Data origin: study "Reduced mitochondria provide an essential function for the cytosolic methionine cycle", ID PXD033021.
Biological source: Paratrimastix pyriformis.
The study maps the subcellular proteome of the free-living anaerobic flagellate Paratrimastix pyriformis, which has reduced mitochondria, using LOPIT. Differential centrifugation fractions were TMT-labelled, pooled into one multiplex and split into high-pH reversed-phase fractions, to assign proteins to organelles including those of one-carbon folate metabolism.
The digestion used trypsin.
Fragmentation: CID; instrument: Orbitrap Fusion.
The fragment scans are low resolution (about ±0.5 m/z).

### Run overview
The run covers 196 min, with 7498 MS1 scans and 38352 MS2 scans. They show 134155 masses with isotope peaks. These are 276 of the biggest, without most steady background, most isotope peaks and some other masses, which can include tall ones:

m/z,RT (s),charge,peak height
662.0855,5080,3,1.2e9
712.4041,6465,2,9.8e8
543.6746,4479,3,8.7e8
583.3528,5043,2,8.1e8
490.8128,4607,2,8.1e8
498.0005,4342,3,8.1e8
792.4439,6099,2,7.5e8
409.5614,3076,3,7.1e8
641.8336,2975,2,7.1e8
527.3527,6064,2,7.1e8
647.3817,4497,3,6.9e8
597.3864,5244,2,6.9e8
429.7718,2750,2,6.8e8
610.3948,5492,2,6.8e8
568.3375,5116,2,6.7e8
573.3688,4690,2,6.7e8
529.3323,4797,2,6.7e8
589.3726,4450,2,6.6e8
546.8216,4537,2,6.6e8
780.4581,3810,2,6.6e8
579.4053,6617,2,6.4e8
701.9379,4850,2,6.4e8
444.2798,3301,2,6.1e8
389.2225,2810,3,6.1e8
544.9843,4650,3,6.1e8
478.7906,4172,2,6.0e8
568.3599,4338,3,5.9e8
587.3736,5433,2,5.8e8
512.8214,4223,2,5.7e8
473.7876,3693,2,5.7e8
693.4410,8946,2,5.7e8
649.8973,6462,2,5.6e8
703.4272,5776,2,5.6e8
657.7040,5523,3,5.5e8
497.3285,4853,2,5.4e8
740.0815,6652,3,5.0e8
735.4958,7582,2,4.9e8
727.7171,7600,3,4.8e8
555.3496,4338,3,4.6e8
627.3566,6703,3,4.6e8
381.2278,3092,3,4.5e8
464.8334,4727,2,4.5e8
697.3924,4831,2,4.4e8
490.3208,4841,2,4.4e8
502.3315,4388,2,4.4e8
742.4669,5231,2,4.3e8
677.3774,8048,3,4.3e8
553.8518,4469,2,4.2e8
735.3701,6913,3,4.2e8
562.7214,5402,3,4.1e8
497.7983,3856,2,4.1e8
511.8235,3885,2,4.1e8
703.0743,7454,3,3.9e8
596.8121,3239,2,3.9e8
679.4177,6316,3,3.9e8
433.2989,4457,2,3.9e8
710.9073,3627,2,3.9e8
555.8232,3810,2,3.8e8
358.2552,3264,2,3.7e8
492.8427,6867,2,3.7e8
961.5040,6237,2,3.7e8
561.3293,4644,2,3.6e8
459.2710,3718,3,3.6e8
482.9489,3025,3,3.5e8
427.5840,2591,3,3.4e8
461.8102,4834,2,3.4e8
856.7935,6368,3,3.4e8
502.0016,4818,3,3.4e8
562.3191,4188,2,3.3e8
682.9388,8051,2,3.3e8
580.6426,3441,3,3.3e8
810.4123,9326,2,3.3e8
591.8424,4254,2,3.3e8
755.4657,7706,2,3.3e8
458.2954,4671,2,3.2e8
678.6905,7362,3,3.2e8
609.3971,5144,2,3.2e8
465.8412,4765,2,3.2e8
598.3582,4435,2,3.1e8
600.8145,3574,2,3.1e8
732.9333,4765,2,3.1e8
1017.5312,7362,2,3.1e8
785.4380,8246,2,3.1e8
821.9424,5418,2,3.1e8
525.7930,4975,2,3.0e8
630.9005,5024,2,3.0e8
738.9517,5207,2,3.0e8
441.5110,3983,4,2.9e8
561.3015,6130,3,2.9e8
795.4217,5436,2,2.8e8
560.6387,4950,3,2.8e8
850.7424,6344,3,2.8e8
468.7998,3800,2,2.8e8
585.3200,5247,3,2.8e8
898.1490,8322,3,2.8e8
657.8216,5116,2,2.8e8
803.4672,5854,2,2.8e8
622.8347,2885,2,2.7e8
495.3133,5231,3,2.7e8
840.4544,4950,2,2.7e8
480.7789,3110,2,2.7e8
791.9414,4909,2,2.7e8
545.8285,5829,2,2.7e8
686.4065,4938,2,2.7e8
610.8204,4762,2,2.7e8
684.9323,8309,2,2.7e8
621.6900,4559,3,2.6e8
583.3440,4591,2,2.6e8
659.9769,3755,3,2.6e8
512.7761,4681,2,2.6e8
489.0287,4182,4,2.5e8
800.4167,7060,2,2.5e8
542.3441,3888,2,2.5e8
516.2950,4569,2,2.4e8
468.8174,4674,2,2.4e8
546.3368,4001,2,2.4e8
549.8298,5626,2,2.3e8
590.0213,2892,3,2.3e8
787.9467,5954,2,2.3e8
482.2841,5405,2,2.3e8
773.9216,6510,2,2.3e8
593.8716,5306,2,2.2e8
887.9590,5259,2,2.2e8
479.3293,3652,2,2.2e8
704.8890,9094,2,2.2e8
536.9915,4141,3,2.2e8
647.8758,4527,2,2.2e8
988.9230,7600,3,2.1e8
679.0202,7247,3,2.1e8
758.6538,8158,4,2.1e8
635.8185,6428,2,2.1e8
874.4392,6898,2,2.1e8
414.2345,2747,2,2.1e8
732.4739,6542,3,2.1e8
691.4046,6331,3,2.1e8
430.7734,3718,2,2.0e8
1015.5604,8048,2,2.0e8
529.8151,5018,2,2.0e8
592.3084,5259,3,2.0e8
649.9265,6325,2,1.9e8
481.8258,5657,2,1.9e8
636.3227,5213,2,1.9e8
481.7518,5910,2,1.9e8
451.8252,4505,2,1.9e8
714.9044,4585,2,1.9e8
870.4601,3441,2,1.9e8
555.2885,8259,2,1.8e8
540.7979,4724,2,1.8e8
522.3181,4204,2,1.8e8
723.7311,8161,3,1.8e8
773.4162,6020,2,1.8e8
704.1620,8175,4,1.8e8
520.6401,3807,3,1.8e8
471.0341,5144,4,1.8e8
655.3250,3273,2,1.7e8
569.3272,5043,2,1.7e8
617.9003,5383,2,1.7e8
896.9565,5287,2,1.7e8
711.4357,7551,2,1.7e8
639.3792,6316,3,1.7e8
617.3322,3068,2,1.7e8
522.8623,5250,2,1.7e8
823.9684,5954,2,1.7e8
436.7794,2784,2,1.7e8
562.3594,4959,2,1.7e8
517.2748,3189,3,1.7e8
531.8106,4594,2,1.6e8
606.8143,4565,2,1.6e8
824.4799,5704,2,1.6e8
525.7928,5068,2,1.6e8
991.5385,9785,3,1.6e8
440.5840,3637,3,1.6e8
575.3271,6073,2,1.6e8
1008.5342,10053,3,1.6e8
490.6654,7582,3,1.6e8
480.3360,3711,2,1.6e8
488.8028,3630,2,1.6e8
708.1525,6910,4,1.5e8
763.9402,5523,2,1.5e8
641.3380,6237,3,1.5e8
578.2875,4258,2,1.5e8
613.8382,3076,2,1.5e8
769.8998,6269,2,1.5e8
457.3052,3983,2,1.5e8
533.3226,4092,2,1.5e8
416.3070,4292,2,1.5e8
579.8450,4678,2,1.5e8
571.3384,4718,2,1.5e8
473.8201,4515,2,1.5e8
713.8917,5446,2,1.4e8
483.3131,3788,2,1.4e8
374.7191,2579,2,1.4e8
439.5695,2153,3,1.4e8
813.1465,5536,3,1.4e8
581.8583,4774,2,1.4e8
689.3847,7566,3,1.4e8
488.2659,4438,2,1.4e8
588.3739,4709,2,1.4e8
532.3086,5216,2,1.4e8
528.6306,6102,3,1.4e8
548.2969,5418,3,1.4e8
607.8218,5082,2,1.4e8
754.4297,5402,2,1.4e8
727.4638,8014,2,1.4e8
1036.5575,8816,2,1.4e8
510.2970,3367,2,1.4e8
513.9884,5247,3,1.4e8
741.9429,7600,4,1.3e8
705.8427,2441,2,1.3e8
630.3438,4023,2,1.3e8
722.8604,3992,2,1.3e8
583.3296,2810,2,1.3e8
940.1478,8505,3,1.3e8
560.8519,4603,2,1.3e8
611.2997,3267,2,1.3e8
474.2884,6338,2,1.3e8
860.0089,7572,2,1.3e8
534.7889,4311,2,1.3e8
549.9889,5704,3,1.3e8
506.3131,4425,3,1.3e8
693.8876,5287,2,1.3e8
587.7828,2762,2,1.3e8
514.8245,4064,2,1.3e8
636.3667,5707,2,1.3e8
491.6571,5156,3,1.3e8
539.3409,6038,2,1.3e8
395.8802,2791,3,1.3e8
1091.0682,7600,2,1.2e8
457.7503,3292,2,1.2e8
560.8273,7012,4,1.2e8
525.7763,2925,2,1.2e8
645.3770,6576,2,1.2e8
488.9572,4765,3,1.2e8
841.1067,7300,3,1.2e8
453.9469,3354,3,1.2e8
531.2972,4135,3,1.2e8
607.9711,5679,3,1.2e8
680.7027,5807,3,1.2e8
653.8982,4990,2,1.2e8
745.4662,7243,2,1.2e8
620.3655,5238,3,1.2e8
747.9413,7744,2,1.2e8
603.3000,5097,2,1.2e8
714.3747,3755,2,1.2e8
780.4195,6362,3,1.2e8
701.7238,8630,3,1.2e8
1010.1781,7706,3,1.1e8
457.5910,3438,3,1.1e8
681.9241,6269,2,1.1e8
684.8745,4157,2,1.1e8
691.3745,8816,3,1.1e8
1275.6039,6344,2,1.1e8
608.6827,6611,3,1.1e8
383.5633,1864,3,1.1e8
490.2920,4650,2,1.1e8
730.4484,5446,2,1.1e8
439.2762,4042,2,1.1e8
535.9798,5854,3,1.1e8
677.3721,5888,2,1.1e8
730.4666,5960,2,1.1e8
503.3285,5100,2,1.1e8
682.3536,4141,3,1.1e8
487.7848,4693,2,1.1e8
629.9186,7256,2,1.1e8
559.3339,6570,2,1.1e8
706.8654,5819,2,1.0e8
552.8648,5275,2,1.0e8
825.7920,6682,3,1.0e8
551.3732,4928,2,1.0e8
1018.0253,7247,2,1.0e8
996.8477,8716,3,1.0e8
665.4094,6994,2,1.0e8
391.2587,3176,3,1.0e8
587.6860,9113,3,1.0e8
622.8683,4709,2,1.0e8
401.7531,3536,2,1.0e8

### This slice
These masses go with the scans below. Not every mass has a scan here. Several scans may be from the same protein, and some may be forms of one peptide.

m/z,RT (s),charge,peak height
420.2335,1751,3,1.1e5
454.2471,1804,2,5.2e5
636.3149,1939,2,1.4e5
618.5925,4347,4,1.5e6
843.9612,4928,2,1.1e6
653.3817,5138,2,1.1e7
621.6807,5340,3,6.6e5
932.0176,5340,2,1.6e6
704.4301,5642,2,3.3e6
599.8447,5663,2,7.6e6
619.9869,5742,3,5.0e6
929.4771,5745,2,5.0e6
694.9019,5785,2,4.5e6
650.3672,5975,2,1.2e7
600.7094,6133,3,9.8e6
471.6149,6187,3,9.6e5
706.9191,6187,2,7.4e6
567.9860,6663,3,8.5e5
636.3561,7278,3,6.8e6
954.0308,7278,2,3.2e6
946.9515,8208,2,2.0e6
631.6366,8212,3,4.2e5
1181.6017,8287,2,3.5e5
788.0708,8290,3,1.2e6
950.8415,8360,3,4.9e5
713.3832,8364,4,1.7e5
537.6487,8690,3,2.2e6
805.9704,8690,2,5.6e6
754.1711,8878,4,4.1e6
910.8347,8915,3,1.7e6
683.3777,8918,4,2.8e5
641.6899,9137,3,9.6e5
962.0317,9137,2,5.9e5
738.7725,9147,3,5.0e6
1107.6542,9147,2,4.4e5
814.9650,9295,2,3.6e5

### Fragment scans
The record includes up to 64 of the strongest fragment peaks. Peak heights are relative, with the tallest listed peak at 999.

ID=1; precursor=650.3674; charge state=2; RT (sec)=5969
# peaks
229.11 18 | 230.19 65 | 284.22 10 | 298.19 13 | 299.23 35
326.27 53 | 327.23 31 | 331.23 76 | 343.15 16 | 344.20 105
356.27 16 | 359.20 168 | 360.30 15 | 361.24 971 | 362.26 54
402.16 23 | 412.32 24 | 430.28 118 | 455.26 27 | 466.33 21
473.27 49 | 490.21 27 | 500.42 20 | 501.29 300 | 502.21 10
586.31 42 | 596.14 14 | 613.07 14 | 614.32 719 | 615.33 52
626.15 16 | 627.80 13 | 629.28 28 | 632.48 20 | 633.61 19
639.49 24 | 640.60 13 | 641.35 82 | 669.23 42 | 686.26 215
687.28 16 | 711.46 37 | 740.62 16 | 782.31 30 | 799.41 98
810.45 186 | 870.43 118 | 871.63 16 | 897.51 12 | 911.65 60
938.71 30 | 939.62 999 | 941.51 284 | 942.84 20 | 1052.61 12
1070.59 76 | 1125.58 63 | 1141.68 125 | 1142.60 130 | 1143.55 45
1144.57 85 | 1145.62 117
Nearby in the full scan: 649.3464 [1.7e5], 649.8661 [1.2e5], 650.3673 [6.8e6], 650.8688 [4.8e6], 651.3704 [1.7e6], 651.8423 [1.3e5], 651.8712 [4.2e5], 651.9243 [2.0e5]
Matches:
1) [+229.1629]-EAALPVEWR, probability 0.99
Ion assignments:
- b7, 939.62
- y2, 361.24
- b4, 614.32
- b3, 501.29
- y8, 941.51
- y5, 686.26
- b6, 810.45
- b1, 359.20
- y7, 870.43
- b2, 430.28
- y6, 799.41
- prec-H2O^2+, 641.35
- a1, 331.23
- b8, 1125.58
- y2 isotope, 362.26
- b4 isotope, 615.33
- y5-NH3, 669.23
- a4, 586.31
- b5, 711.46
- y6-NH3, 782.31
- y3, 490.21
- b2-H2O, 412.32
- a2, 402.16
- y5 isotope, 687.28
- b1 isotope, 360.30
- b3 isotope, 502.21

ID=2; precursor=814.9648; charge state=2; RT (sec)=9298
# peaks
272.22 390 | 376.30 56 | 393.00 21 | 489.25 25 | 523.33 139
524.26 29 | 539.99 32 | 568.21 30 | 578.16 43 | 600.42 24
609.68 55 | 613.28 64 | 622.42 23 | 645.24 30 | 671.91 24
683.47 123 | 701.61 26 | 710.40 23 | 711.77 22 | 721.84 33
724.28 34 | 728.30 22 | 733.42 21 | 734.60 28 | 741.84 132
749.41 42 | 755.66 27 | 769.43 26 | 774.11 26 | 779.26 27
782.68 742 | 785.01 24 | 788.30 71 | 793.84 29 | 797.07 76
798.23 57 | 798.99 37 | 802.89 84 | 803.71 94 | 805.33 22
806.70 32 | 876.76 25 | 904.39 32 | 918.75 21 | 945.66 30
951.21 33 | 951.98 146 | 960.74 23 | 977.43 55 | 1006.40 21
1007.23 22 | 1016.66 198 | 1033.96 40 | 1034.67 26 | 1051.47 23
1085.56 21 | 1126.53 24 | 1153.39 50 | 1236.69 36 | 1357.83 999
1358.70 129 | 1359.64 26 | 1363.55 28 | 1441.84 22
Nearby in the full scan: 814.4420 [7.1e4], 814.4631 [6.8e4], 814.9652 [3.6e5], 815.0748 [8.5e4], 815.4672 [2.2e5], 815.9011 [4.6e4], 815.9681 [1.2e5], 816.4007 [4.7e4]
Matches:
1) [+229.1629]-YANPLLDLLDPR, probability 0.65
Ion assignments:
- b10, 1357.83
- y2, 272.22
- b7, 1016.66
- b10 isotope, 1358.70
- b5, 788.30
- y5, 613.28
- y11, 1236.69
- y9-NH3, 1034.67
- y6-H2O, 710.40
- y9, 1051.47
- y6, 728.30

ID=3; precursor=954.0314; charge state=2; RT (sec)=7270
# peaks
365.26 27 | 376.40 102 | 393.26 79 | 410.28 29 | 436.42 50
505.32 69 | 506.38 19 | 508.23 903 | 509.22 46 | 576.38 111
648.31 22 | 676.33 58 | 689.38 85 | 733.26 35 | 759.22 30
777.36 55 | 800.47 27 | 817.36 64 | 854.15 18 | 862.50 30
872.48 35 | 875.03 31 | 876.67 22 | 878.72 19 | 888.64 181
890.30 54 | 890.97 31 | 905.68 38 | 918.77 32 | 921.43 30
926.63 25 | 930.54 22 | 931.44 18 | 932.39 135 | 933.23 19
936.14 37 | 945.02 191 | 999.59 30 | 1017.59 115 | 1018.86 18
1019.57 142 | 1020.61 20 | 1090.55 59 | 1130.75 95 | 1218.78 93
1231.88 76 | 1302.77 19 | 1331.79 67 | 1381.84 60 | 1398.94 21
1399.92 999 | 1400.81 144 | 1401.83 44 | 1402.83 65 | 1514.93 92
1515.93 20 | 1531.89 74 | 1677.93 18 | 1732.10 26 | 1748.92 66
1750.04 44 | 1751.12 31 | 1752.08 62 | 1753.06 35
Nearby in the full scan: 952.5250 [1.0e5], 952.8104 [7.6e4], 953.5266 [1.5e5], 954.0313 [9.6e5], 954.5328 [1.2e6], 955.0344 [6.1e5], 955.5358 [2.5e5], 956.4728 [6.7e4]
Matches:
1) [+229.1629]-YDPATLEAQLAEK[+229.1629], probability 0.99
Ion assignments:
- y11, 1399.92
- b2, 508.23
- prec-H2O^2+, 945.02
- y6, 888.64
- y11 isotope, 1400.81
- b7, 1019.57
- y7, 1017.59
- y3, 576.38
- y1, 376.40
- y8, 1130.75
- b9, 1218.78
- y12, 1514.93
- y4, 689.38
- b1, 393.26
- y9, 1231.88
- b12, 1531.89
- y2, 505.32
- b10, 1331.79
- b11, 1402.83
- y11-H2O, 1381.84
- b8, 1090.55
- b4, 676.33
- b5, 777.36
- b2 isotope, 509.22
- b6-H2O, 872.48
- a6, 862.50
- y7-H2O, 999.59
- y5-NH3, 800.47
- a1, 365.26
- a4, 648.31
- b7 isotope, 1020.61
- y12 isotope, 1515.93
- y2 isotope, 506.38

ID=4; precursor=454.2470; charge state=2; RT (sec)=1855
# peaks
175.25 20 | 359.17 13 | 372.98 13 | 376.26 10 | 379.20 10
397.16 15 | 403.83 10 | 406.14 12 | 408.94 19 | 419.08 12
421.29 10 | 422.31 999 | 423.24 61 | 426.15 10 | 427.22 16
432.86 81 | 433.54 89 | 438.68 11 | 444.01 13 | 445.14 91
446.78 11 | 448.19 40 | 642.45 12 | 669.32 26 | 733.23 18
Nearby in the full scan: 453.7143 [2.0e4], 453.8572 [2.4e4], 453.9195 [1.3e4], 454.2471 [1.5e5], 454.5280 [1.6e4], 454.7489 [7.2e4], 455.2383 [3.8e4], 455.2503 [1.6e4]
Matches: not identified

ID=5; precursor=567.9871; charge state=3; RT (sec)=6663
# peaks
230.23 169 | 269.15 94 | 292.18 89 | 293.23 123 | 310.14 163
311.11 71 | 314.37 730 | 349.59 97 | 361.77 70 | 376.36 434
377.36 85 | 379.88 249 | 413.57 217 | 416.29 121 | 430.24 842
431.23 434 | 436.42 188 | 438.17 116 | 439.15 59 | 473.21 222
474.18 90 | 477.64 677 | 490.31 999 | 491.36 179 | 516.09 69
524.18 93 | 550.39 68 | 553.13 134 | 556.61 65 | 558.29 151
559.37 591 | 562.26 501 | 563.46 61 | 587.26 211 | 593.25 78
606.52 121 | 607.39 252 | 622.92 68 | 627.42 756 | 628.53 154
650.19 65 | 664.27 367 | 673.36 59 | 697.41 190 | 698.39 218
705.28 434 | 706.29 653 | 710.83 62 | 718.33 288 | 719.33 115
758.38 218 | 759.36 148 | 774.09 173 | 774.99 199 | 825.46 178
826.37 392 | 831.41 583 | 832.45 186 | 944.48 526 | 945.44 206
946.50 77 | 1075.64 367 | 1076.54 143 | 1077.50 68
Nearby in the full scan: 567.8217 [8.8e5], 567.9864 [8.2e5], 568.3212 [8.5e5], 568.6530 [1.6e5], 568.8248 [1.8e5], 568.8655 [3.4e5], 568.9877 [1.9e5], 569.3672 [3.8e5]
Matches:
1) [+229.1629]-DLEMLLMHNK[+229.1629], probability 0.99
Ion assignments:
- y2, 490.31
- a2, 430.24
- y3, 627.42
- y3^2+, 314.37
- a3, 559.37
- b5, 831.41
- b6, 944.48
- prec-H2O^3+, 562.26
- y1, 376.36
- b9^2+, 664.27
- b7, 1075.64
- b4, 718.33
- y4^2+, 379.88
- b6^2+ or y2-NH3, 473.21
- y4, 758.38
- b3, 587.26
- b6 isotope, 945.44
- y5^2+, 436.42
- b5 isotope, 832.45
- y2 isotope, 491.36
- y3 isotope, 628.53
- y7^2+, 558.29
- b7 isotope, 1076.54
- b5^2+, 416.29
- b4 isotope, 719.33
- y1 isotope, 377.36
- y8^2+, 622.92

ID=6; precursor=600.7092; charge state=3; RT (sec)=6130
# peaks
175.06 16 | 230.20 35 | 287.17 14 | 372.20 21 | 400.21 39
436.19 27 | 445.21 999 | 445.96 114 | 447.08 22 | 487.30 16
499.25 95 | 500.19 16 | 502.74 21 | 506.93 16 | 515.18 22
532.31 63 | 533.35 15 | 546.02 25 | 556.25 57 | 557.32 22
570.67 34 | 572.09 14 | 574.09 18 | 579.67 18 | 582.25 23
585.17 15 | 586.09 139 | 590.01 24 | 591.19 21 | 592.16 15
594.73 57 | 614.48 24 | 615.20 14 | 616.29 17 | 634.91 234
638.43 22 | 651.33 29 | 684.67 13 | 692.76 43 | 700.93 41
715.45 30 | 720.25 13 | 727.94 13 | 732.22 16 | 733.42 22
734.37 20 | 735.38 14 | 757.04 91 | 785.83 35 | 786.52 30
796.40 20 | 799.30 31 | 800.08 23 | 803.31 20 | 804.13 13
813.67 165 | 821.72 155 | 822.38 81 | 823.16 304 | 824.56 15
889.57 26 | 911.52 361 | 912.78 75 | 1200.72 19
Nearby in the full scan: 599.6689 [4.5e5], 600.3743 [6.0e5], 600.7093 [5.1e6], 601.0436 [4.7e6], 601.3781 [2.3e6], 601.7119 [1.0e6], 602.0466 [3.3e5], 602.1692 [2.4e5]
Matches:
1) [+229.1629]-GLVTPVDK[+229.1629]PFLR, probability 0.98
Ion assignments:
- y5^2+, 445.21
- b7, 911.52
- b8^2+, 634.91
- b11^2+, 813.67
- b3, 499.25
- b10^2+, 757.04
- y4, 532.31
- prec-H2O^3+, 594.73
- y10^2+, 700.93
- b2, 400.21
- y9^2+, 651.33
- y5, 889.57
- b4-H2O, 582.25
- y4-NH3, 515.18
- a2, 372.20
- y6^2+, 502.74
- y8, 1200.72
- b3 isotope, 500.19
- y4 isotope, 533.35

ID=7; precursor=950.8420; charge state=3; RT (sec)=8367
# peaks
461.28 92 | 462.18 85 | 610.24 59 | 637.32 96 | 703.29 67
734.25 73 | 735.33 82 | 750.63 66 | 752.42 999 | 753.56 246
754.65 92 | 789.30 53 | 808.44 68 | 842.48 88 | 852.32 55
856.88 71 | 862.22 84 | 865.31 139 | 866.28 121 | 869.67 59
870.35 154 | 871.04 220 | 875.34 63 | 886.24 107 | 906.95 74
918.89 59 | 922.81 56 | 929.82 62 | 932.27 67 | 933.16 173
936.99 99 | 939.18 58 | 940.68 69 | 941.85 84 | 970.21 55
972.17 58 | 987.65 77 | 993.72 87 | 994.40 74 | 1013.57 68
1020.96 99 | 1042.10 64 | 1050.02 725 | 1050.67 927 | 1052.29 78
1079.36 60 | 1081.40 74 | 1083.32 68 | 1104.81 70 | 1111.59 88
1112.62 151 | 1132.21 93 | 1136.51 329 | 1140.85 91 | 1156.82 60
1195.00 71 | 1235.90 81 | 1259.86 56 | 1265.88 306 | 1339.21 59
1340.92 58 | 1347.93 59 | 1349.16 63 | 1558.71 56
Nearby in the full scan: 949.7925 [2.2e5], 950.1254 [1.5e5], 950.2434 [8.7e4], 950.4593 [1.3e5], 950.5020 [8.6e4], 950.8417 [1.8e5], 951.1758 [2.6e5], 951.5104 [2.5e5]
Matches:
1) [+229.1629]-EYDLDTLGVFK[+229.1629]PFDPTAPPNR, probability 0.98
Ion assignments:
- y7, 752.42
- b14^2+, 1050.02
- b8, 1136.51
- y7 isotope, 753.56
- b11^2+, 870.35
- b5, 865.31
- b3, 637.32
- y10, 1111.59
- y16^2+, 993.72
- y11^2+ or y7-NH3, 735.33
- y12^2+, 808.44

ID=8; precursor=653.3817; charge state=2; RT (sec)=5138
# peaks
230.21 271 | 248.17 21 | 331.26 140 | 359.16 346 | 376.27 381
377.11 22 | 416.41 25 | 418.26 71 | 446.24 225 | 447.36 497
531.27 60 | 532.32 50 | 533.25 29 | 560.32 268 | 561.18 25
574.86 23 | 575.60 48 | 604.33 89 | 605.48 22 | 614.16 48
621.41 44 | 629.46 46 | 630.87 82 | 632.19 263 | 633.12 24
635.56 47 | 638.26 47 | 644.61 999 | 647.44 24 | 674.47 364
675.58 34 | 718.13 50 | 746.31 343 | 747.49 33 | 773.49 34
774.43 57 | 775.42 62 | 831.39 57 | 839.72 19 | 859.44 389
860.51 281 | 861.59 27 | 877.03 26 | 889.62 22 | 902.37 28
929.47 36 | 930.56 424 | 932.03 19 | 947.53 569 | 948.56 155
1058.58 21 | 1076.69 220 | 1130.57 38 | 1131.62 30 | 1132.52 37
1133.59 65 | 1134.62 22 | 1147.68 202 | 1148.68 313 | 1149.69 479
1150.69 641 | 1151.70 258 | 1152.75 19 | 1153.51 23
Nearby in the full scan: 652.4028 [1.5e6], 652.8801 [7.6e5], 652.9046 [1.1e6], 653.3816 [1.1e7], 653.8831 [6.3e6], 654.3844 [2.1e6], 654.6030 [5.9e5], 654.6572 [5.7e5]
Matches:
1) [+229.1629]-ESWNLAK[+229.1629], probability 0.95
Ion assignments:
- prec-H2O^2+, 644.61
- y6, 947.53
- y2, 447.36
- b6, 930.56
- b5, 859.44
- y1, 376.27
- y4, 674.47
- b1, 359.16
- b4, 746.31
- y5, 860.51
- y3, 560.32
- b3, 632.19
- b2, 446.24
- y6 isotope, 948.56
- a1, 331.26
- a3, 604.33
- a2, 418.26
- y6-H2O, 929.47
- y4 isotope, 675.58
- b4 isotope, 747.49
- y5 isotope, 861.59
- y3 isotope, 561.18
- b3 isotope, 633.12
- y1 isotope, 377.11

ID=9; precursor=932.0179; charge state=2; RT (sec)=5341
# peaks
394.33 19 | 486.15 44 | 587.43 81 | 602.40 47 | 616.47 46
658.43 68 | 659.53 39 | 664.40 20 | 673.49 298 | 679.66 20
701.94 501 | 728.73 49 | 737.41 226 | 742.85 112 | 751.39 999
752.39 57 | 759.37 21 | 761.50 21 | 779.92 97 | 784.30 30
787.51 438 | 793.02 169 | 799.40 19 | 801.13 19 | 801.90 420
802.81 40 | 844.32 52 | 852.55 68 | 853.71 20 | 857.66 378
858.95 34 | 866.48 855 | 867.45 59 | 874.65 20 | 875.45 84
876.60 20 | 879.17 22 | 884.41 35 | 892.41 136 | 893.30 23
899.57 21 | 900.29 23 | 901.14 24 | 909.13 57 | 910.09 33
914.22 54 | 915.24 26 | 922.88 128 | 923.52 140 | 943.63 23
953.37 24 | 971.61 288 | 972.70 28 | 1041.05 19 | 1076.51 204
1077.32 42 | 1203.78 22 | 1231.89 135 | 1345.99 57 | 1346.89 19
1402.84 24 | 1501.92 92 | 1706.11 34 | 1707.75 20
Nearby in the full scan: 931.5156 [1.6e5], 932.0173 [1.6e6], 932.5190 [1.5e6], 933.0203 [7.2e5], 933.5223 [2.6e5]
Matches:
1) [+229.1629]-K[+229.1629]AEPSPYNGVTEI, probability 0.99
Ion assignments:
- b10^2+, 751.39
- b12^2+ or b4-H2O, 866.48
- b9^2+, 701.94
- b3, 787.51
- b11^2+, 801.90
- b12-H2O^2+, 857.66
- b8^2+, 673.49
- b5, 971.61
- y10, 1076.51
- b11-H2O^2+, 793.02
- y8, 892.41
- b7, 1231.89
- prec-H2O^2+, 922.88
- b10, 1501.92
- y8-NH3, 875.45
- b1, 587.43
- b2, 658.43
- y10 isotope, 1077.32
- b4, 884.41
- b5 isotope, 972.70
- b9, 1402.84
- y8 isotope, 893.30
- a5, 943.63
- a7, 1203.78
- a3, 759.37
- y8-NH3 isotope, 876.60

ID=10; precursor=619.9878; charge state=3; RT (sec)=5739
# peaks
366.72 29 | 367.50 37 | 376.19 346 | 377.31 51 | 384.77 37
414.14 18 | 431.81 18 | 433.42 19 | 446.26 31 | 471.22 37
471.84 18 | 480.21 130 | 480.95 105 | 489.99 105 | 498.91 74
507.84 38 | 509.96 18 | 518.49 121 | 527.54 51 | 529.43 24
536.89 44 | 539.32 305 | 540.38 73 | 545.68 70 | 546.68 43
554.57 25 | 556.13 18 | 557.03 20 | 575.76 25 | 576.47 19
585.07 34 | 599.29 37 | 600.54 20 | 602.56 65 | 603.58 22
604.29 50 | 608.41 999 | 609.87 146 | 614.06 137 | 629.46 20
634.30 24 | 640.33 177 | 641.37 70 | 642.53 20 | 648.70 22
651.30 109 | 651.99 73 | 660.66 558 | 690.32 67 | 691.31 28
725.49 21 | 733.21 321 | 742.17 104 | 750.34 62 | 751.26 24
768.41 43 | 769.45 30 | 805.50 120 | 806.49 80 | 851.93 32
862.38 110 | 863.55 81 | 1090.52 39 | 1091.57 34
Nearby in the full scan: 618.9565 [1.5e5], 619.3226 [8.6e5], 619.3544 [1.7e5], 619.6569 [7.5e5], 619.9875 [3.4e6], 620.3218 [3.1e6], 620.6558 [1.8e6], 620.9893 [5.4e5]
Matches:
1) [+229.1629]-SEPFDGPMQTYK[+229.1629], probability 0.99
Ion assignments:
- b10^2+, 660.66
- y1, 376.19
- y2, 539.32
- y3, 640.33
- b9^2+, 609.87
- prec-H2O^3+, 614.06
- b7^2+, 480.21
- b5, 805.50
- b6, 862.38
- b10-H2O^2+, 651.30
- b11^2+, 742.17
- b5 isotope, 806.49
- y6^2+, 498.91
- y2 isotope, 540.38
- b8^2+, 545.68
- y3 isotope, 641.37
- b4, 690.32
- y1 isotope, 377.31
- y4, 768.41
- b8, 1090.52
- b8 isotope, 1091.57
- b2, 446.26
- b4 isotope, 691.31

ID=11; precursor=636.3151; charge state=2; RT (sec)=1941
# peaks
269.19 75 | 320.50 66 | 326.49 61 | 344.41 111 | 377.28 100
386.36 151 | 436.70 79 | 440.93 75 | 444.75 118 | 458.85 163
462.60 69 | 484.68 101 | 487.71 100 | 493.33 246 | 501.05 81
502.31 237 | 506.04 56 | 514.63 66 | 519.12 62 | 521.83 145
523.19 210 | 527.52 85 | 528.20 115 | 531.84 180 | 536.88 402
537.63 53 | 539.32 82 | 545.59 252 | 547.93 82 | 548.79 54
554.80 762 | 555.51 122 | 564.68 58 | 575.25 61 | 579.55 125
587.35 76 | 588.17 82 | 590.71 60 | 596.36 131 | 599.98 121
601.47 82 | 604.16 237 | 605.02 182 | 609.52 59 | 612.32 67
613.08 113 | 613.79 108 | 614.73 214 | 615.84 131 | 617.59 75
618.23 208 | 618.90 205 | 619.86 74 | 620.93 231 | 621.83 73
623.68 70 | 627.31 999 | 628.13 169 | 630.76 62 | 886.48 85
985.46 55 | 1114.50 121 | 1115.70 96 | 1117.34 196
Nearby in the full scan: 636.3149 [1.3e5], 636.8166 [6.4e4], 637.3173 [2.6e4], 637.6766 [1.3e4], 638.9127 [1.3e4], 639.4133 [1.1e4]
Matches: no confident match

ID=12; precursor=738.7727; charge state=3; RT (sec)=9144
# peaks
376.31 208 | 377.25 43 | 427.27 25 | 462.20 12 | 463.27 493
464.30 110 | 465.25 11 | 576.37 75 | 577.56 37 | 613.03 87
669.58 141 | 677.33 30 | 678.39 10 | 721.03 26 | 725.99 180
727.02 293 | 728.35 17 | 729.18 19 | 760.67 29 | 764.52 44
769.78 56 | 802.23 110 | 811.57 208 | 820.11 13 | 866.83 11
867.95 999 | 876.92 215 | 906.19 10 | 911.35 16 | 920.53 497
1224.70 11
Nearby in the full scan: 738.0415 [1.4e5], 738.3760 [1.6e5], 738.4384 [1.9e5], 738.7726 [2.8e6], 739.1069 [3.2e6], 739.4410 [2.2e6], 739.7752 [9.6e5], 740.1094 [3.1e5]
Matches:
1) [+229.1629]-IIENLPDEALISTLSK[+229.1629], probability 0.90
Ion assignments:
- b14-H2O^2+, 867.95
- y2, 463.27
- b14^2+, 876.92
- y1, 376.31
- b11^2+, 725.99
- b10^2+, 669.58
- y2 isotope, 464.30
- b9^2+, 613.03
- y3, 576.37
- b12^2+, 769.78
- y5, 764.52
- y1 isotope, 377.25
- y4, 677.33
- b12-H2O^2+, 760.67
- b9, 1224.70
- y4 isotope, 678.39

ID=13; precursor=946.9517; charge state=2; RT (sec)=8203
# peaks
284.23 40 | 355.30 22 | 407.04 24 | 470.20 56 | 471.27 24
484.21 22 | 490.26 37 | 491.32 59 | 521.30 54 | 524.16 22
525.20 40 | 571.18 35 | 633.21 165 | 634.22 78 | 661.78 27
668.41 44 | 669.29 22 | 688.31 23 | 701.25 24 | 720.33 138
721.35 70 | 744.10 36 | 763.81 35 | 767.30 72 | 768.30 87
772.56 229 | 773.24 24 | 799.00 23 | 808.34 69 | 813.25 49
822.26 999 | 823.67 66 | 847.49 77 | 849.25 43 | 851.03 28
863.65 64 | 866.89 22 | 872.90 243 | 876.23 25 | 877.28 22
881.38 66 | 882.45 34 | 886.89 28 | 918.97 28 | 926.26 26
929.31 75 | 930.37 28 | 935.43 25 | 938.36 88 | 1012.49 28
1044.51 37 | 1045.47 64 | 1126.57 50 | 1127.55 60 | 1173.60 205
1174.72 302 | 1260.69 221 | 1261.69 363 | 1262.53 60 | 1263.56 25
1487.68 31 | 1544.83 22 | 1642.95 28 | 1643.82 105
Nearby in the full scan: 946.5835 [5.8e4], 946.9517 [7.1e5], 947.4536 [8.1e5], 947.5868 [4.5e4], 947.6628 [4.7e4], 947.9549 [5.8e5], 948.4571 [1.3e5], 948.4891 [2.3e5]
Matches:
1) [+229.1629]-GYAFVNYESPEGVTM, probability 0.99
Ion assignments:
- b9, 1260.69
- b8, 1173.60
- y6, 633.21
- y7, 720.33
- y6 isotope, 634.22
- b5, 767.30
- y7 isotope, 721.35
- b6, 881.38
- b3, 521.30
- y10, 1126.57
- b4, 668.41
- y8, 849.25
- b7, 1044.51
- b6 isotope, 882.45
- y9, 1012.49
- b13, 1642.95
- y4, 407.04
- b4 isotope, 669.29

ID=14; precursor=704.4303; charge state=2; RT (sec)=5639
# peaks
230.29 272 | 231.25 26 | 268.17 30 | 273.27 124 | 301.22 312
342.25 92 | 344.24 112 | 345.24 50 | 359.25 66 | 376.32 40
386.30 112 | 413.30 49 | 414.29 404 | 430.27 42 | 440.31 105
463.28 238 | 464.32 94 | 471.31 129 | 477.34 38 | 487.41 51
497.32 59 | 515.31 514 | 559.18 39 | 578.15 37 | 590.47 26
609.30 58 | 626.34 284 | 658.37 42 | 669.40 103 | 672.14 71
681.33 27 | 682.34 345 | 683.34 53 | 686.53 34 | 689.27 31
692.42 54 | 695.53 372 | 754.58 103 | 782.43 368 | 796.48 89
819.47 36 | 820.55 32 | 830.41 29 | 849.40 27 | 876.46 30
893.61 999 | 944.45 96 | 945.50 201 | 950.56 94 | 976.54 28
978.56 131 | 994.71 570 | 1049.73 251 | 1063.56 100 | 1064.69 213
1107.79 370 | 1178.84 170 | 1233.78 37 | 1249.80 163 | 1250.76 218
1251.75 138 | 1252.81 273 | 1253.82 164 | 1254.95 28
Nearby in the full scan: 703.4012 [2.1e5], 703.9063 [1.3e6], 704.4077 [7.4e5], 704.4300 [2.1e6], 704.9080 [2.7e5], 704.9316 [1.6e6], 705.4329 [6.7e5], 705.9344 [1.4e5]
Matches:
1) [+229.1629]-AITPGLPVAPSR, probability 0.99
Ion assignments:
- y9, 893.61
- y10, 994.71
- b3, 515.31
- b2, 414.29
- prec-H2O^2+, 695.53
- y11, 1107.79
- b6, 782.43
- b1, 301.22
- y6, 626.34
- b9, 1049.73
- b8, 978.56
- a1, 273.27
- a2, 386.30
- b5, 669.40
- a6, 754.58
- a8, 950.56
- y3-NH3, 342.25
- y8, 796.48
- y3, 359.25
- b3-H2O, 497.32
- y6-NH3, 609.30
- a3, 487.41
- y4-NH3, 413.30
- y4, 430.27
- b11, 1233.78
- y9-NH3, 876.46
- y10-H2O, 976.54

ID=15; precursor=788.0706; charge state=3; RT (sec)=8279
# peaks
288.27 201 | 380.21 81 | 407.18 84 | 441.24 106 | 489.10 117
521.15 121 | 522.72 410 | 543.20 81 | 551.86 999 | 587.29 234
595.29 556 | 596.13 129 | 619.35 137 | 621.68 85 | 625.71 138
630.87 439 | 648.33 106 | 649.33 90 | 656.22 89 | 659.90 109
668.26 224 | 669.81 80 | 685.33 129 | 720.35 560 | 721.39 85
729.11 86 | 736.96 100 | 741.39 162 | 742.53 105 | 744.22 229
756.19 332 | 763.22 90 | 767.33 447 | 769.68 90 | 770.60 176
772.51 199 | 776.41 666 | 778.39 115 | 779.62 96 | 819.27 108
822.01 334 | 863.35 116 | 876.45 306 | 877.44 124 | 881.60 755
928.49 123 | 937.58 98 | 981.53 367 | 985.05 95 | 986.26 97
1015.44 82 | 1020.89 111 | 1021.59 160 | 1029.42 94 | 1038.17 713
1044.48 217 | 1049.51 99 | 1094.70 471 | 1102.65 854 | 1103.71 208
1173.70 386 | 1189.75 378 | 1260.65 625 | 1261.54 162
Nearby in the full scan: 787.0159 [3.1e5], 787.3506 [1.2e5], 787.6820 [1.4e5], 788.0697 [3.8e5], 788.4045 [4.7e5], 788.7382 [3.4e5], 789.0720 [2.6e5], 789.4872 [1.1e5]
Against scan 13, the neutral mass is about 469.30 Da heavier. Recurring here: that scan's b3, b4, b5, b6, b7, b8 and b9. Shifted by that mass: scan 13's y4 to 876.45 (y8 here), y6 to 1102.65 (y10 here), y7 to 1189.75 (y11 here).
Matches:
1) [+229.1629]-GYAFVNYESPEGVTM[+15.9949]ALLR, probability 0.99
Ion assignments:
- y10^2+, 551.86
- y10, 1102.65
- b6, 881.60
- b17^2+, 1038.17
- b9, 1260.65
- y6, 720.35
- y11^2+, 595.29
- b18^2+, 1094.70
- b5, 767.33
- b9^2+, 630.87
- b8, 1173.70
- y11, 1189.75
- b16^2+, 981.53
- b13^2+, 822.01
- y8, 876.45
- b11^2+, 744.22
- b4, 668.26
- b7, 1044.48
- y10 isotope, 1103.71
- y2, 288.27
- b12^2+, 772.51
- b9 isotope, 1261.54
- y13^2+, 741.39
- y5, 619.35
- y8 isotope, 877.44
- b3, 521.15
- y12^2+, 659.90
- y6 isotope, 721.39

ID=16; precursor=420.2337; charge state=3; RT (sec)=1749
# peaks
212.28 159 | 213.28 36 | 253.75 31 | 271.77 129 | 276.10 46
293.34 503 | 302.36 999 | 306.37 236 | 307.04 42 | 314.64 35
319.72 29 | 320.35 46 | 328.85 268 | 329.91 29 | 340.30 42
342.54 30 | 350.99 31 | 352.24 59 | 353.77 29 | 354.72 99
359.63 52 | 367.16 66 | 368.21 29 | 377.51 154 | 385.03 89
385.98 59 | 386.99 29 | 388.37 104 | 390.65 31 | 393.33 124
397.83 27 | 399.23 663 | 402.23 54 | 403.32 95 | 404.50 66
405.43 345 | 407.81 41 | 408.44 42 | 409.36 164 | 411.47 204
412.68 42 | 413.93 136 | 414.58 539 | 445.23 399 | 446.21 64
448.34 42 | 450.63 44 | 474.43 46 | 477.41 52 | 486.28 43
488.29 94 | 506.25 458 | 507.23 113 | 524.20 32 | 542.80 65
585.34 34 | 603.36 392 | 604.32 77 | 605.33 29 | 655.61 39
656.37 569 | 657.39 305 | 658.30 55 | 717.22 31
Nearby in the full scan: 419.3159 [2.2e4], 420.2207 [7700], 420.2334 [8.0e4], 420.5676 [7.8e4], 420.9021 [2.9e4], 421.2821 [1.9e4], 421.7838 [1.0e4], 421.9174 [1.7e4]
Matches:
1) [+229.1629]-TGGPNPPPHR, probability 0.99
Ion assignments:
- y5^2+, 302.36
- b5, 656.37
- prec-H2O^3+, 414.58
- y4, 506.25
- b3, 445.23
- y5, 603.36
- b5 isotope, 657.39
- b5^2+, 328.85
- y3, 409.36
- b6^2+, 377.51
- y4 isotope, 507.23
- b2, 388.37
- y4-H2O, 488.29
- y5 isotope, 604.32
- b3 isotope, 446.21

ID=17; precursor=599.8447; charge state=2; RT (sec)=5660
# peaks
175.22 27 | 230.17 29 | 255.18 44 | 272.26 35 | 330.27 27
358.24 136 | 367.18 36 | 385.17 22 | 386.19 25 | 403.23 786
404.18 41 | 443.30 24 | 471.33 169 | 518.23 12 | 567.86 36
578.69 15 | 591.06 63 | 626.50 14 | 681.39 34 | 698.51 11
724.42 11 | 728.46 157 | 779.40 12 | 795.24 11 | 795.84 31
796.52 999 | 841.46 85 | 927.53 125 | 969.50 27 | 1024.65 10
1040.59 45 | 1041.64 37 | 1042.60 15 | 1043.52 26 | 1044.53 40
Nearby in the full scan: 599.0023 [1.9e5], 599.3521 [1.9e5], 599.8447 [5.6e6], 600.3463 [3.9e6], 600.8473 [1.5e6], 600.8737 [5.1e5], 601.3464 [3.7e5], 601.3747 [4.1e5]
Matches:
1) [+229.1629]-QLPLDMPR, probability 0.99
Ion assignments:
- b5, 796.52
- y3, 403.23
- b2, 471.33
- y6, 728.46
- b1, 358.24
- b6, 927.53
- y7, 841.46
- prec-H2O^2+, 591.06
- y2-NH3, 255.18
- y3 isotope, 404.18
- y2, 272.26
- b4, 681.39
- y1, 175.22
- a1, 330.27
- y3-NH3, 386.19
- a2, 443.30
- y3-H2O, 385.17
- b7, 1024.65

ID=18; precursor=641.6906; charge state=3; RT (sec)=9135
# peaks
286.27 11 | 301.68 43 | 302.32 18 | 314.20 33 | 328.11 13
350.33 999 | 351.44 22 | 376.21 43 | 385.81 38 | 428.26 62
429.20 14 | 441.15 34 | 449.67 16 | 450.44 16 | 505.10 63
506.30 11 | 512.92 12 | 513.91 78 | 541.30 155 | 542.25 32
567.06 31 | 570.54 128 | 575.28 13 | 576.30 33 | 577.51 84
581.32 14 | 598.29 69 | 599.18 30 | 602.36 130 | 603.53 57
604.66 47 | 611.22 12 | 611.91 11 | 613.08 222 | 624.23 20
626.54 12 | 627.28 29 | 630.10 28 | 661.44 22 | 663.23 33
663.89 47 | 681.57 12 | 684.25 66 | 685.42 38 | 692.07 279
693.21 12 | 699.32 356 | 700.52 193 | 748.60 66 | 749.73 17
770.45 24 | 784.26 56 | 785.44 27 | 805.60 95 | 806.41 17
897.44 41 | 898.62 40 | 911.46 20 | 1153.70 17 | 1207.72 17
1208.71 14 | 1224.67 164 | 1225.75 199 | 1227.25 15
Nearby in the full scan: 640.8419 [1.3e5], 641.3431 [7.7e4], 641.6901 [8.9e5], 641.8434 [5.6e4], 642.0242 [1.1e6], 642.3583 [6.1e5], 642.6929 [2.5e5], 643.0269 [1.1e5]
Matches:
1) [+42.0106]-SALNLGWLQQAPPEK[+229.1629], probability 0.99
Ion assignments:
- y4^2+, 350.33
- y4, 699.32
- y10^2+, 692.07
- b11^2+, 613.08
- y4 isotope, 700.52
- b11, 1224.67
- b5, 541.30
- y3, 602.36
- y8^2+, 570.54
- y12^2+, 805.60
- b10^2+, 577.51
- b6, 598.29
- y11^2+, 748.60
- b4, 428.26
- y3 isotope, 603.53
- b7, 784.26
- y1, 376.21
- y3^2+, 301.68
- y5^2+, 385.81
- b3, 314.20
- b5 isotope, 542.25
- b6 isotope, 599.18
- b7 isotope, 785.44
- y5, 770.45
- b12^2+, 661.44
- b4 isotope, 429.20

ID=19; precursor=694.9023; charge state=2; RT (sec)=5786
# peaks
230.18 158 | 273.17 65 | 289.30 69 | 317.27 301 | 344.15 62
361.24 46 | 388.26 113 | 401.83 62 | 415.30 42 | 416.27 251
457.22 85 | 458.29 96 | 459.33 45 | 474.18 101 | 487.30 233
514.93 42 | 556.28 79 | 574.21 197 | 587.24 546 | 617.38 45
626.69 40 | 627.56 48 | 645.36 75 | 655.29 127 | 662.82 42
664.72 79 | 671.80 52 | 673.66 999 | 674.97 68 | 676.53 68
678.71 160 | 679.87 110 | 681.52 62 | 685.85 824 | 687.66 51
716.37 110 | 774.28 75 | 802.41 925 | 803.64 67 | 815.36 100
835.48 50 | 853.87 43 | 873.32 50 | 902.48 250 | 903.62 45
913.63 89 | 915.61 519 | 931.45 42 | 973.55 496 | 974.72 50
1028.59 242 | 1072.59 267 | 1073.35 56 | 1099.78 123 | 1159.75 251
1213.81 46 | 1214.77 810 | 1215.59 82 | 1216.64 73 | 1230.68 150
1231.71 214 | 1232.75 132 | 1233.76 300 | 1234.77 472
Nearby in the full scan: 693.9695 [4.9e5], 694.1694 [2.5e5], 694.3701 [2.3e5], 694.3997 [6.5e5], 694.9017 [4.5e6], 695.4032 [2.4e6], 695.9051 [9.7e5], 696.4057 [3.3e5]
Matches:
1) [+229.1629]-SVASVEILADR, probability 0.99
Ion assignments:
- b6, 802.41
- prec-H2O^2+, 685.85
- b10, 1214.77
- y5, 587.24
- b7, 915.61
- y9, 973.55
- b1, 317.27
- y10, 1072.59
- b2, 416.27
- y8, 902.48
- b8, 1028.59
- b3, 487.30
- b4, 574.21
- b5-H2O, 655.29
- b9, 1099.78
- a2, 388.26
- y6, 716.37
- y4, 474.18
- y7, 815.36
- y4-NH3, 457.22
- b10 isotope, 1215.59
- b4-H2O, 556.28
- a5, 645.36
- a1, 289.30
- y2-NH3, 273.17
- y3-NH3, 344.15
- y9 isotope, 974.72
- y3, 361.24
- y8 isotope, 903.62

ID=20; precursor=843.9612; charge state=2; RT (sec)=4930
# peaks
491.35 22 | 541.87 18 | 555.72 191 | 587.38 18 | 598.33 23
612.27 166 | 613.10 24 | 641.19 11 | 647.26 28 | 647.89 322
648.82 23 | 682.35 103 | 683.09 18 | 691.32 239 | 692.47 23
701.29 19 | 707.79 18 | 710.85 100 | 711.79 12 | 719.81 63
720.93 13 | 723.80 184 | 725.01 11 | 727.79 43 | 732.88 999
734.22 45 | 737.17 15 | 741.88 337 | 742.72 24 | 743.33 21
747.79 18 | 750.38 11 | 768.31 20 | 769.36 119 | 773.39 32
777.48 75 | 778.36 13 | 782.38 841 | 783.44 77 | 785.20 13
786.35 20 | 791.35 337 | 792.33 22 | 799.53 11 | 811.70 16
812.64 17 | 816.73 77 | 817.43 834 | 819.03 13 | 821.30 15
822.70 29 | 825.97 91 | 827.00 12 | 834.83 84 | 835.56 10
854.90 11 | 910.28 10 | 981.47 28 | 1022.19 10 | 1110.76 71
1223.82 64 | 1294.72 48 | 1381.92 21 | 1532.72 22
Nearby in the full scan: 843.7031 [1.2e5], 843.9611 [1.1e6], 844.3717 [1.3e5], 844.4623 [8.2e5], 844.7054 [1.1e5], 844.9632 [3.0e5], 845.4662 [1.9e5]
Matches:
1) [+229.1629]-K[+229.1629]YC[+57.0215]AEIASTVS, probability 0.99
Ion assignments:
- b10^2+, 791.35
- b9^2+, 741.88
- b7^2+, 647.89
- b8^2+, 691.32
- b5^2+, 555.72
- b6^2+, 612.27
- prec-H2O^2+, 834.83
- y8, 777.48
- b5, 1110.76
- b6, 1223.82
- b7, 1294.72
- b4, 981.47
- b8, 1381.92
- y8 isotope, 778.36

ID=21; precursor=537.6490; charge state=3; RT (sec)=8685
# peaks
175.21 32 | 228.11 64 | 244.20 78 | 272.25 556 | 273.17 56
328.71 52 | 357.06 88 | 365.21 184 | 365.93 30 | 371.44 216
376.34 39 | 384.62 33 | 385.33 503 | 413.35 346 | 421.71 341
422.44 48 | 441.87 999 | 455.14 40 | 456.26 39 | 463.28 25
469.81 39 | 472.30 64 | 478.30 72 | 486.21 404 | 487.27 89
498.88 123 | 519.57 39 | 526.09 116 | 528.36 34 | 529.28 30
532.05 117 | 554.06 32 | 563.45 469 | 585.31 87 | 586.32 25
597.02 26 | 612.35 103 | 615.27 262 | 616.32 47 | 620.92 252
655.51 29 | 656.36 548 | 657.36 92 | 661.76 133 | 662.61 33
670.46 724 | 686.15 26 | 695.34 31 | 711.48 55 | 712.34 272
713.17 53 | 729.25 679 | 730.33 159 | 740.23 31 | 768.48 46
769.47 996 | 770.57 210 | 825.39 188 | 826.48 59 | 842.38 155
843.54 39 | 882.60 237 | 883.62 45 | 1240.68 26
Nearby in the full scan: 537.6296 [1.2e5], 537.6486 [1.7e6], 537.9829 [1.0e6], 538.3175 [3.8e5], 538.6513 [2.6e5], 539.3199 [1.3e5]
Matches:
1) [+229.1629]-LLEAILNEDVPR, probability 0.99
Ion assignments:
- b6^2+, 441.87
- b5, 769.47
- b10^2+, 670.46
- y6, 729.25
- y2, 272.25
- b4, 656.36
- b5^2+, 385.33
- b8^2+, 563.45
- y4, 486.21
- y7^2+, 421.71
- y6-NH3, 712.34
- y5, 615.27
- b9^2+, 620.92
- b6, 882.60
- b5 isotope, 770.57
- y7-NH3, 825.39
- y6^2+, 365.21
- y6 isotope, 730.33
- y7, 842.38
- b7^2+, 498.88
- b4 isotope, 657.36
- y4 isotope, 487.27
- b3, 585.31
- y8^2+, 478.30
- y7-NH3 isotope, 826.48
- y6-NH3 isotope, 713.17
- y5 isotope, 616.32
- b6 isotope, 883.62
- y7 isotope, 843.54
- y1, 175.21
- b9, 1240.68
- b3 isotope, 586.32

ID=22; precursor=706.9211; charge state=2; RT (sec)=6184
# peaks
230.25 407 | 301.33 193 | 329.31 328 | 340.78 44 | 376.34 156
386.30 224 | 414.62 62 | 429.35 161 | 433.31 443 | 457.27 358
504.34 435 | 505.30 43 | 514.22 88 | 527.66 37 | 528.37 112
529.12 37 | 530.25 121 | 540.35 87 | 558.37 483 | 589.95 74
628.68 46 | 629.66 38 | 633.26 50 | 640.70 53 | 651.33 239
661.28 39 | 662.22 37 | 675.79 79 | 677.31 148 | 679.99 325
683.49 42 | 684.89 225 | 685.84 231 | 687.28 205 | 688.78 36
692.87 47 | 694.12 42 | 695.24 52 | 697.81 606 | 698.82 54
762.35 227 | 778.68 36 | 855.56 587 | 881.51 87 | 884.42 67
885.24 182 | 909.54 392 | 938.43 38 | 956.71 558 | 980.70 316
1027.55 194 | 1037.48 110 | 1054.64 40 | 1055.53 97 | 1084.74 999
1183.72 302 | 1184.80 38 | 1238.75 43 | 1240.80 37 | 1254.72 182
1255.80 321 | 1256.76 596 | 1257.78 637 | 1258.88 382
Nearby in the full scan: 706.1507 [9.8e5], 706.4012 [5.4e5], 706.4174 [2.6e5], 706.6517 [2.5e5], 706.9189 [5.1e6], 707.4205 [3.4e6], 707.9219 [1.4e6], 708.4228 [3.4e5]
Matches:
1) [+229.1629]-VGATFGFAGK[+229.1629], probability 0.99
Ion assignments:
- y9, 1084.74
- prec-H2O^2+, 697.81
- y6, 855.56
- y7, 956.71
- b4, 558.37
- y2, 433.31
- y3, 504.34
- b7, 909.54
- b3, 457.27
- b1, 329.31
- b8, 980.70
- y4, 651.33
- b6, 762.35
- b2, 386.30
- y8, 1027.55
- a1, 301.33
- a3, 429.35
- y1, 376.34
- b9, 1037.48
- y8^2+, 514.22
- a7, 881.51
- b4-H2O, 540.35
- y3 isotope, 505.30

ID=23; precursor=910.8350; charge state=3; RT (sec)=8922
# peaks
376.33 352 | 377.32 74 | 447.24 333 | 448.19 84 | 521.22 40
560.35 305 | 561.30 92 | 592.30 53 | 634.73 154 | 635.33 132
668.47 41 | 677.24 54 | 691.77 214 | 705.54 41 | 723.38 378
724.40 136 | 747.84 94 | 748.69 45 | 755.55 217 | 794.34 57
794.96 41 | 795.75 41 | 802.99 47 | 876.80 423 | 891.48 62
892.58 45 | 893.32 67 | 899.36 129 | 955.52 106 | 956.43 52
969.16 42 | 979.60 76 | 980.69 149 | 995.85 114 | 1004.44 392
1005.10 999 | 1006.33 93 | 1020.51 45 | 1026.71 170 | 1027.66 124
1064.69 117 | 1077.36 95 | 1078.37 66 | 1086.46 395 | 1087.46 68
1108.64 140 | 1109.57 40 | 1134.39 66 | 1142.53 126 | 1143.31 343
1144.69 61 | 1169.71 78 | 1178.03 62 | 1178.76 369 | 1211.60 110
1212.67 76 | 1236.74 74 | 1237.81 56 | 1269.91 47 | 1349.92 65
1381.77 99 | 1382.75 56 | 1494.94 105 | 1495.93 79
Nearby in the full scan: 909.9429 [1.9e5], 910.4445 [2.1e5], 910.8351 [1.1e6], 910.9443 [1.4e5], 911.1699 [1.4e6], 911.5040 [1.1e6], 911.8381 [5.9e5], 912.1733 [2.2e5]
Matches:
1) [+229.1629]-QYAYSLAGQGLLQEANAYLAK[+229.1629], probability 0.99
Ion assignments:
- b14^2+, 876.80
- b18^2+, 1086.46
- b17^2+, 1004.44
- y4, 723.38
- y1, 376.33
- y2, 447.24
- y3, 560.35
- b4, 755.55
- b11^2+, 691.77
- b7, 1026.71
- b10^2+, 634.73
- y8, 1108.64
- y4 isotope, 724.40
- b19^2+, 1142.53
- b7 isotope, 1027.66
- b17-H2O^2+, 995.85
- b9, 1211.60
- b6, 955.52
- b12, 1494.94
- b11, 1381.77
- b18-H2O^2+, 1077.36
- b12^2+, 747.84
- y3 isotope, 561.30
- y2 isotope, 448.19
- b12 isotope, 1495.93
- b9 isotope, 1212.67
- y7, 979.60
- y9, 1236.74
- y1 isotope, 377.32
- y10, 1349.92
- y6-NH3, 891.48
- y5, 794.34
- y9 isotope, 1237.81
- b11 isotope, 1382.75
- b3, 592.30
- b6 isotope, 956.43
- b13-H2O^2+, 802.99
- y6-NH3 isotope, 892.58
- b16^2+, 969.16
- y4-H2O, 705.54
- b2, 521.22
- y8 isotope, 1109.57

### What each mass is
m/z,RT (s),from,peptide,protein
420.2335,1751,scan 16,[+229.1629]-TGGPNPPPHR,C2H2-type zinc finger transcription factor (A0ABQ8US40)
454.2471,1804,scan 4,no label,-
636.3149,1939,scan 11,no label,-
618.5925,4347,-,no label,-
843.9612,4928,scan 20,[+229.1629]-K[+229.1629]YC[+57.0215]AEIASTVS,Ribosomal protein L32 (A0ABQ8UV44)
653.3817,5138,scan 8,[+229.1629]-ESWNLAK[+229.1629],Sec16 Sec23-binding domain-containing protein (A0ABQ8ULS4)
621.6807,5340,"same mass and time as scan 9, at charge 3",[+229.1629]-K[+229.1629]AEPSPYNGVTEI,Membrane protein (A0ABQ8UPE7)
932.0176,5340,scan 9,[+229.1629]-K[+229.1629]AEPSPYNGVTEI,Membrane protein (A0ABQ8UPE7)
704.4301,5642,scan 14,[+229.1629]-AITPGLPVAPSR,Sec16 Sec23-binding domain-containing protein (A0ABQ8ULS4)
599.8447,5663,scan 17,[+229.1629]-QLPLDMPR,C2H2-type zinc finger transcription factor (A0ABQ8US40)
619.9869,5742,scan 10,[+229.1629]-SEPFDGPMQTYK[+229.1629],C2H2-type zinc finger transcription factor (A0ABQ8US40)
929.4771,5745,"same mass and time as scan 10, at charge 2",[+229.1629]-SEPFDGPMQTYK[+229.1629],C2H2-type zinc finger transcription factor (A0ABQ8US40)
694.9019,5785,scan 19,[+229.1629]-SVASVEILADR,Nuclear transport factor 2 (A0ABQ8UTJ8)
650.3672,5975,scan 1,[+229.1629]-EAALPVEWR,C2H2-type zinc finger transcription factor (A0ABQ8US40)
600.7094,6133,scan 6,[+229.1629]-GLVTPVDK[+229.1629]PFLR,Sec16 Sec23-binding domain-containing protein (A0ABQ8ULS4)
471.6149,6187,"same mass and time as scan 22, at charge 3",[+229.1629]-VGATFGFAGK[+229.1629],Sec16 Sec23-binding domain-containing protein (A0ABQ8ULS4)
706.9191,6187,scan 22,[+229.1629]-VGATFGFAGK[+229.1629],Sec16 Sec23-binding domain-containing protein (A0ABQ8ULS4)
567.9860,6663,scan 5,[+229.1629]-DLEMLLMHNK[+229.1629],Ribosomal protein L32 (A0ABQ8UV44)
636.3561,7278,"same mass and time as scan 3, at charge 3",[+229.1629]-YDPATLEAQLAEK[+229.1629],C2H2-type zinc finger transcription factor (A0ABQ8US40)
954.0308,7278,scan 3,[+229.1629]-YDPATLEAQLAEK[+229.1629],C2H2-type zinc finger transcription factor (A0ABQ8US40)
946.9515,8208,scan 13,[+229.1629]-GYAFVNYESPEGVTM,Nuclear transport factor 2 (A0ABQ8UTJ8)
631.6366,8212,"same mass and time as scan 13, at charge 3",[+229.1629]-GYAFVNYESPEGVTM,Nuclear transport factor 2 (A0ABQ8UTJ8)
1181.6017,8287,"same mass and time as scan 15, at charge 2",[+229.1629]-GYAFVNYESPEGVTM[+15.9949]ALLR,Nuclear transport factor 2 (A0ABQ8UTJ8)
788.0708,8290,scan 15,[+229.1629]-GYAFVNYESPEGVTM[+15.9949]ALLR,Nuclear transport factor 2 (A0ABQ8UTJ8)
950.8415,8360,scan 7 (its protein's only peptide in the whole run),[+229.1629]-EYDLDTLGVFK[+229.1629]PFDPTAPPNR,Uncharacterized protein (A0ABQ8UH90) (rests on one peptide)
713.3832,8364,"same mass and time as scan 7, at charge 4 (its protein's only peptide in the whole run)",[+229.1629]-EYDLDTLGVFK[+229.1629]PFDPTAPPNR,Uncharacterized protein (A0ABQ8UH90) (rests on one peptide)
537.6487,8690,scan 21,[+229.1629]-LLEAILNEDVPR,Sec16 Sec23-binding domain-containing protein (A0ABQ8ULS4)
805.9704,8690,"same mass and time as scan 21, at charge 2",[+229.1629]-LLEAILNEDVPR,Sec16 Sec23-binding domain-containing protein (A0ABQ8ULS4)
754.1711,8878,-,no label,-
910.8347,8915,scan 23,[+229.1629]-QYAYSLAGQGLLQEANAYLAK[+229.1629],Sec16 Sec23-binding domain-containing protein (A0ABQ8ULS4)
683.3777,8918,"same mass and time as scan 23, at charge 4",[+229.1629]-QYAYSLAGQGLLQEANAYLAK[+229.1629],Sec16 Sec23-binding domain-containing protein (A0ABQ8ULS4)
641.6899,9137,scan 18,[+42.0106]-SALNLGWLQQAPPEK[+229.1629],Membrane protein (A0ABQ8UPE7)
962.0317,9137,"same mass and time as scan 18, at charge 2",[+42.0106]-SALNLGWLQQAPPEK[+229.1629],Membrane protein (A0ABQ8UPE7)
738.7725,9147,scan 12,[+229.1629]-IIENLPDEALISTLSK[+229.1629],Sec16 Sec23-binding domain-containing protein (A0ABQ8ULS4)
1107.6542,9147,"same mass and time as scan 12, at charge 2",[+229.1629]-IIENLPDEALISTLSK[+229.1629],Sec16 Sec23-binding domain-containing protein (A0ABQ8ULS4)
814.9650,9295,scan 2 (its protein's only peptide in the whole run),[+229.1629]-YANPLLDLLDPR (uncertain),"Carboxy-terminal domain RNA polymerase II polypeptide A small phosphatase 1 (A0ABQ8UQV5), if the peptide is right (rests on one peptide)"

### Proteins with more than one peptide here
- Scans 1, 3, 10, 16 and 17: 5 peptides of C2H2-type zinc finger transcription factor (PAPYR_2400, A0ABQ8US40). These scans cover residues 6-17, 65-77, 124-132, 176-183 and 533-542 of its 653 residues.
- Scans 5 and 20: 2 peptides of Ribosomal protein L32 (PAPYR_203, A0ABQ8UV44). These scans cover residues 76-96 of its 127 residues.
- Scans 6, 8, 12, 14, 21, 22 and 23: 7 peptides of Sec16 Sec23-binding domain-containing protein (PAPYR_5208, A0ABQ8ULS4). These scans cover residues 99-114, 366-375, 437-443, 622-633, 814-834 and 869-892 of its 1128 residues.
- Scans 9 and 18: 2 peptides of Membrane protein (PAPYR_2496, A0ABQ8UPE7). These scans cover residues 2-16 and 515-527 of its 527 residues.
- Scans 13, 15 and 19: 3 peptides of Nuclear transport factor 2 (PAPYR_1340, A0ABQ8UTJ8). These scans cover residues 317-346 of its 470 residues.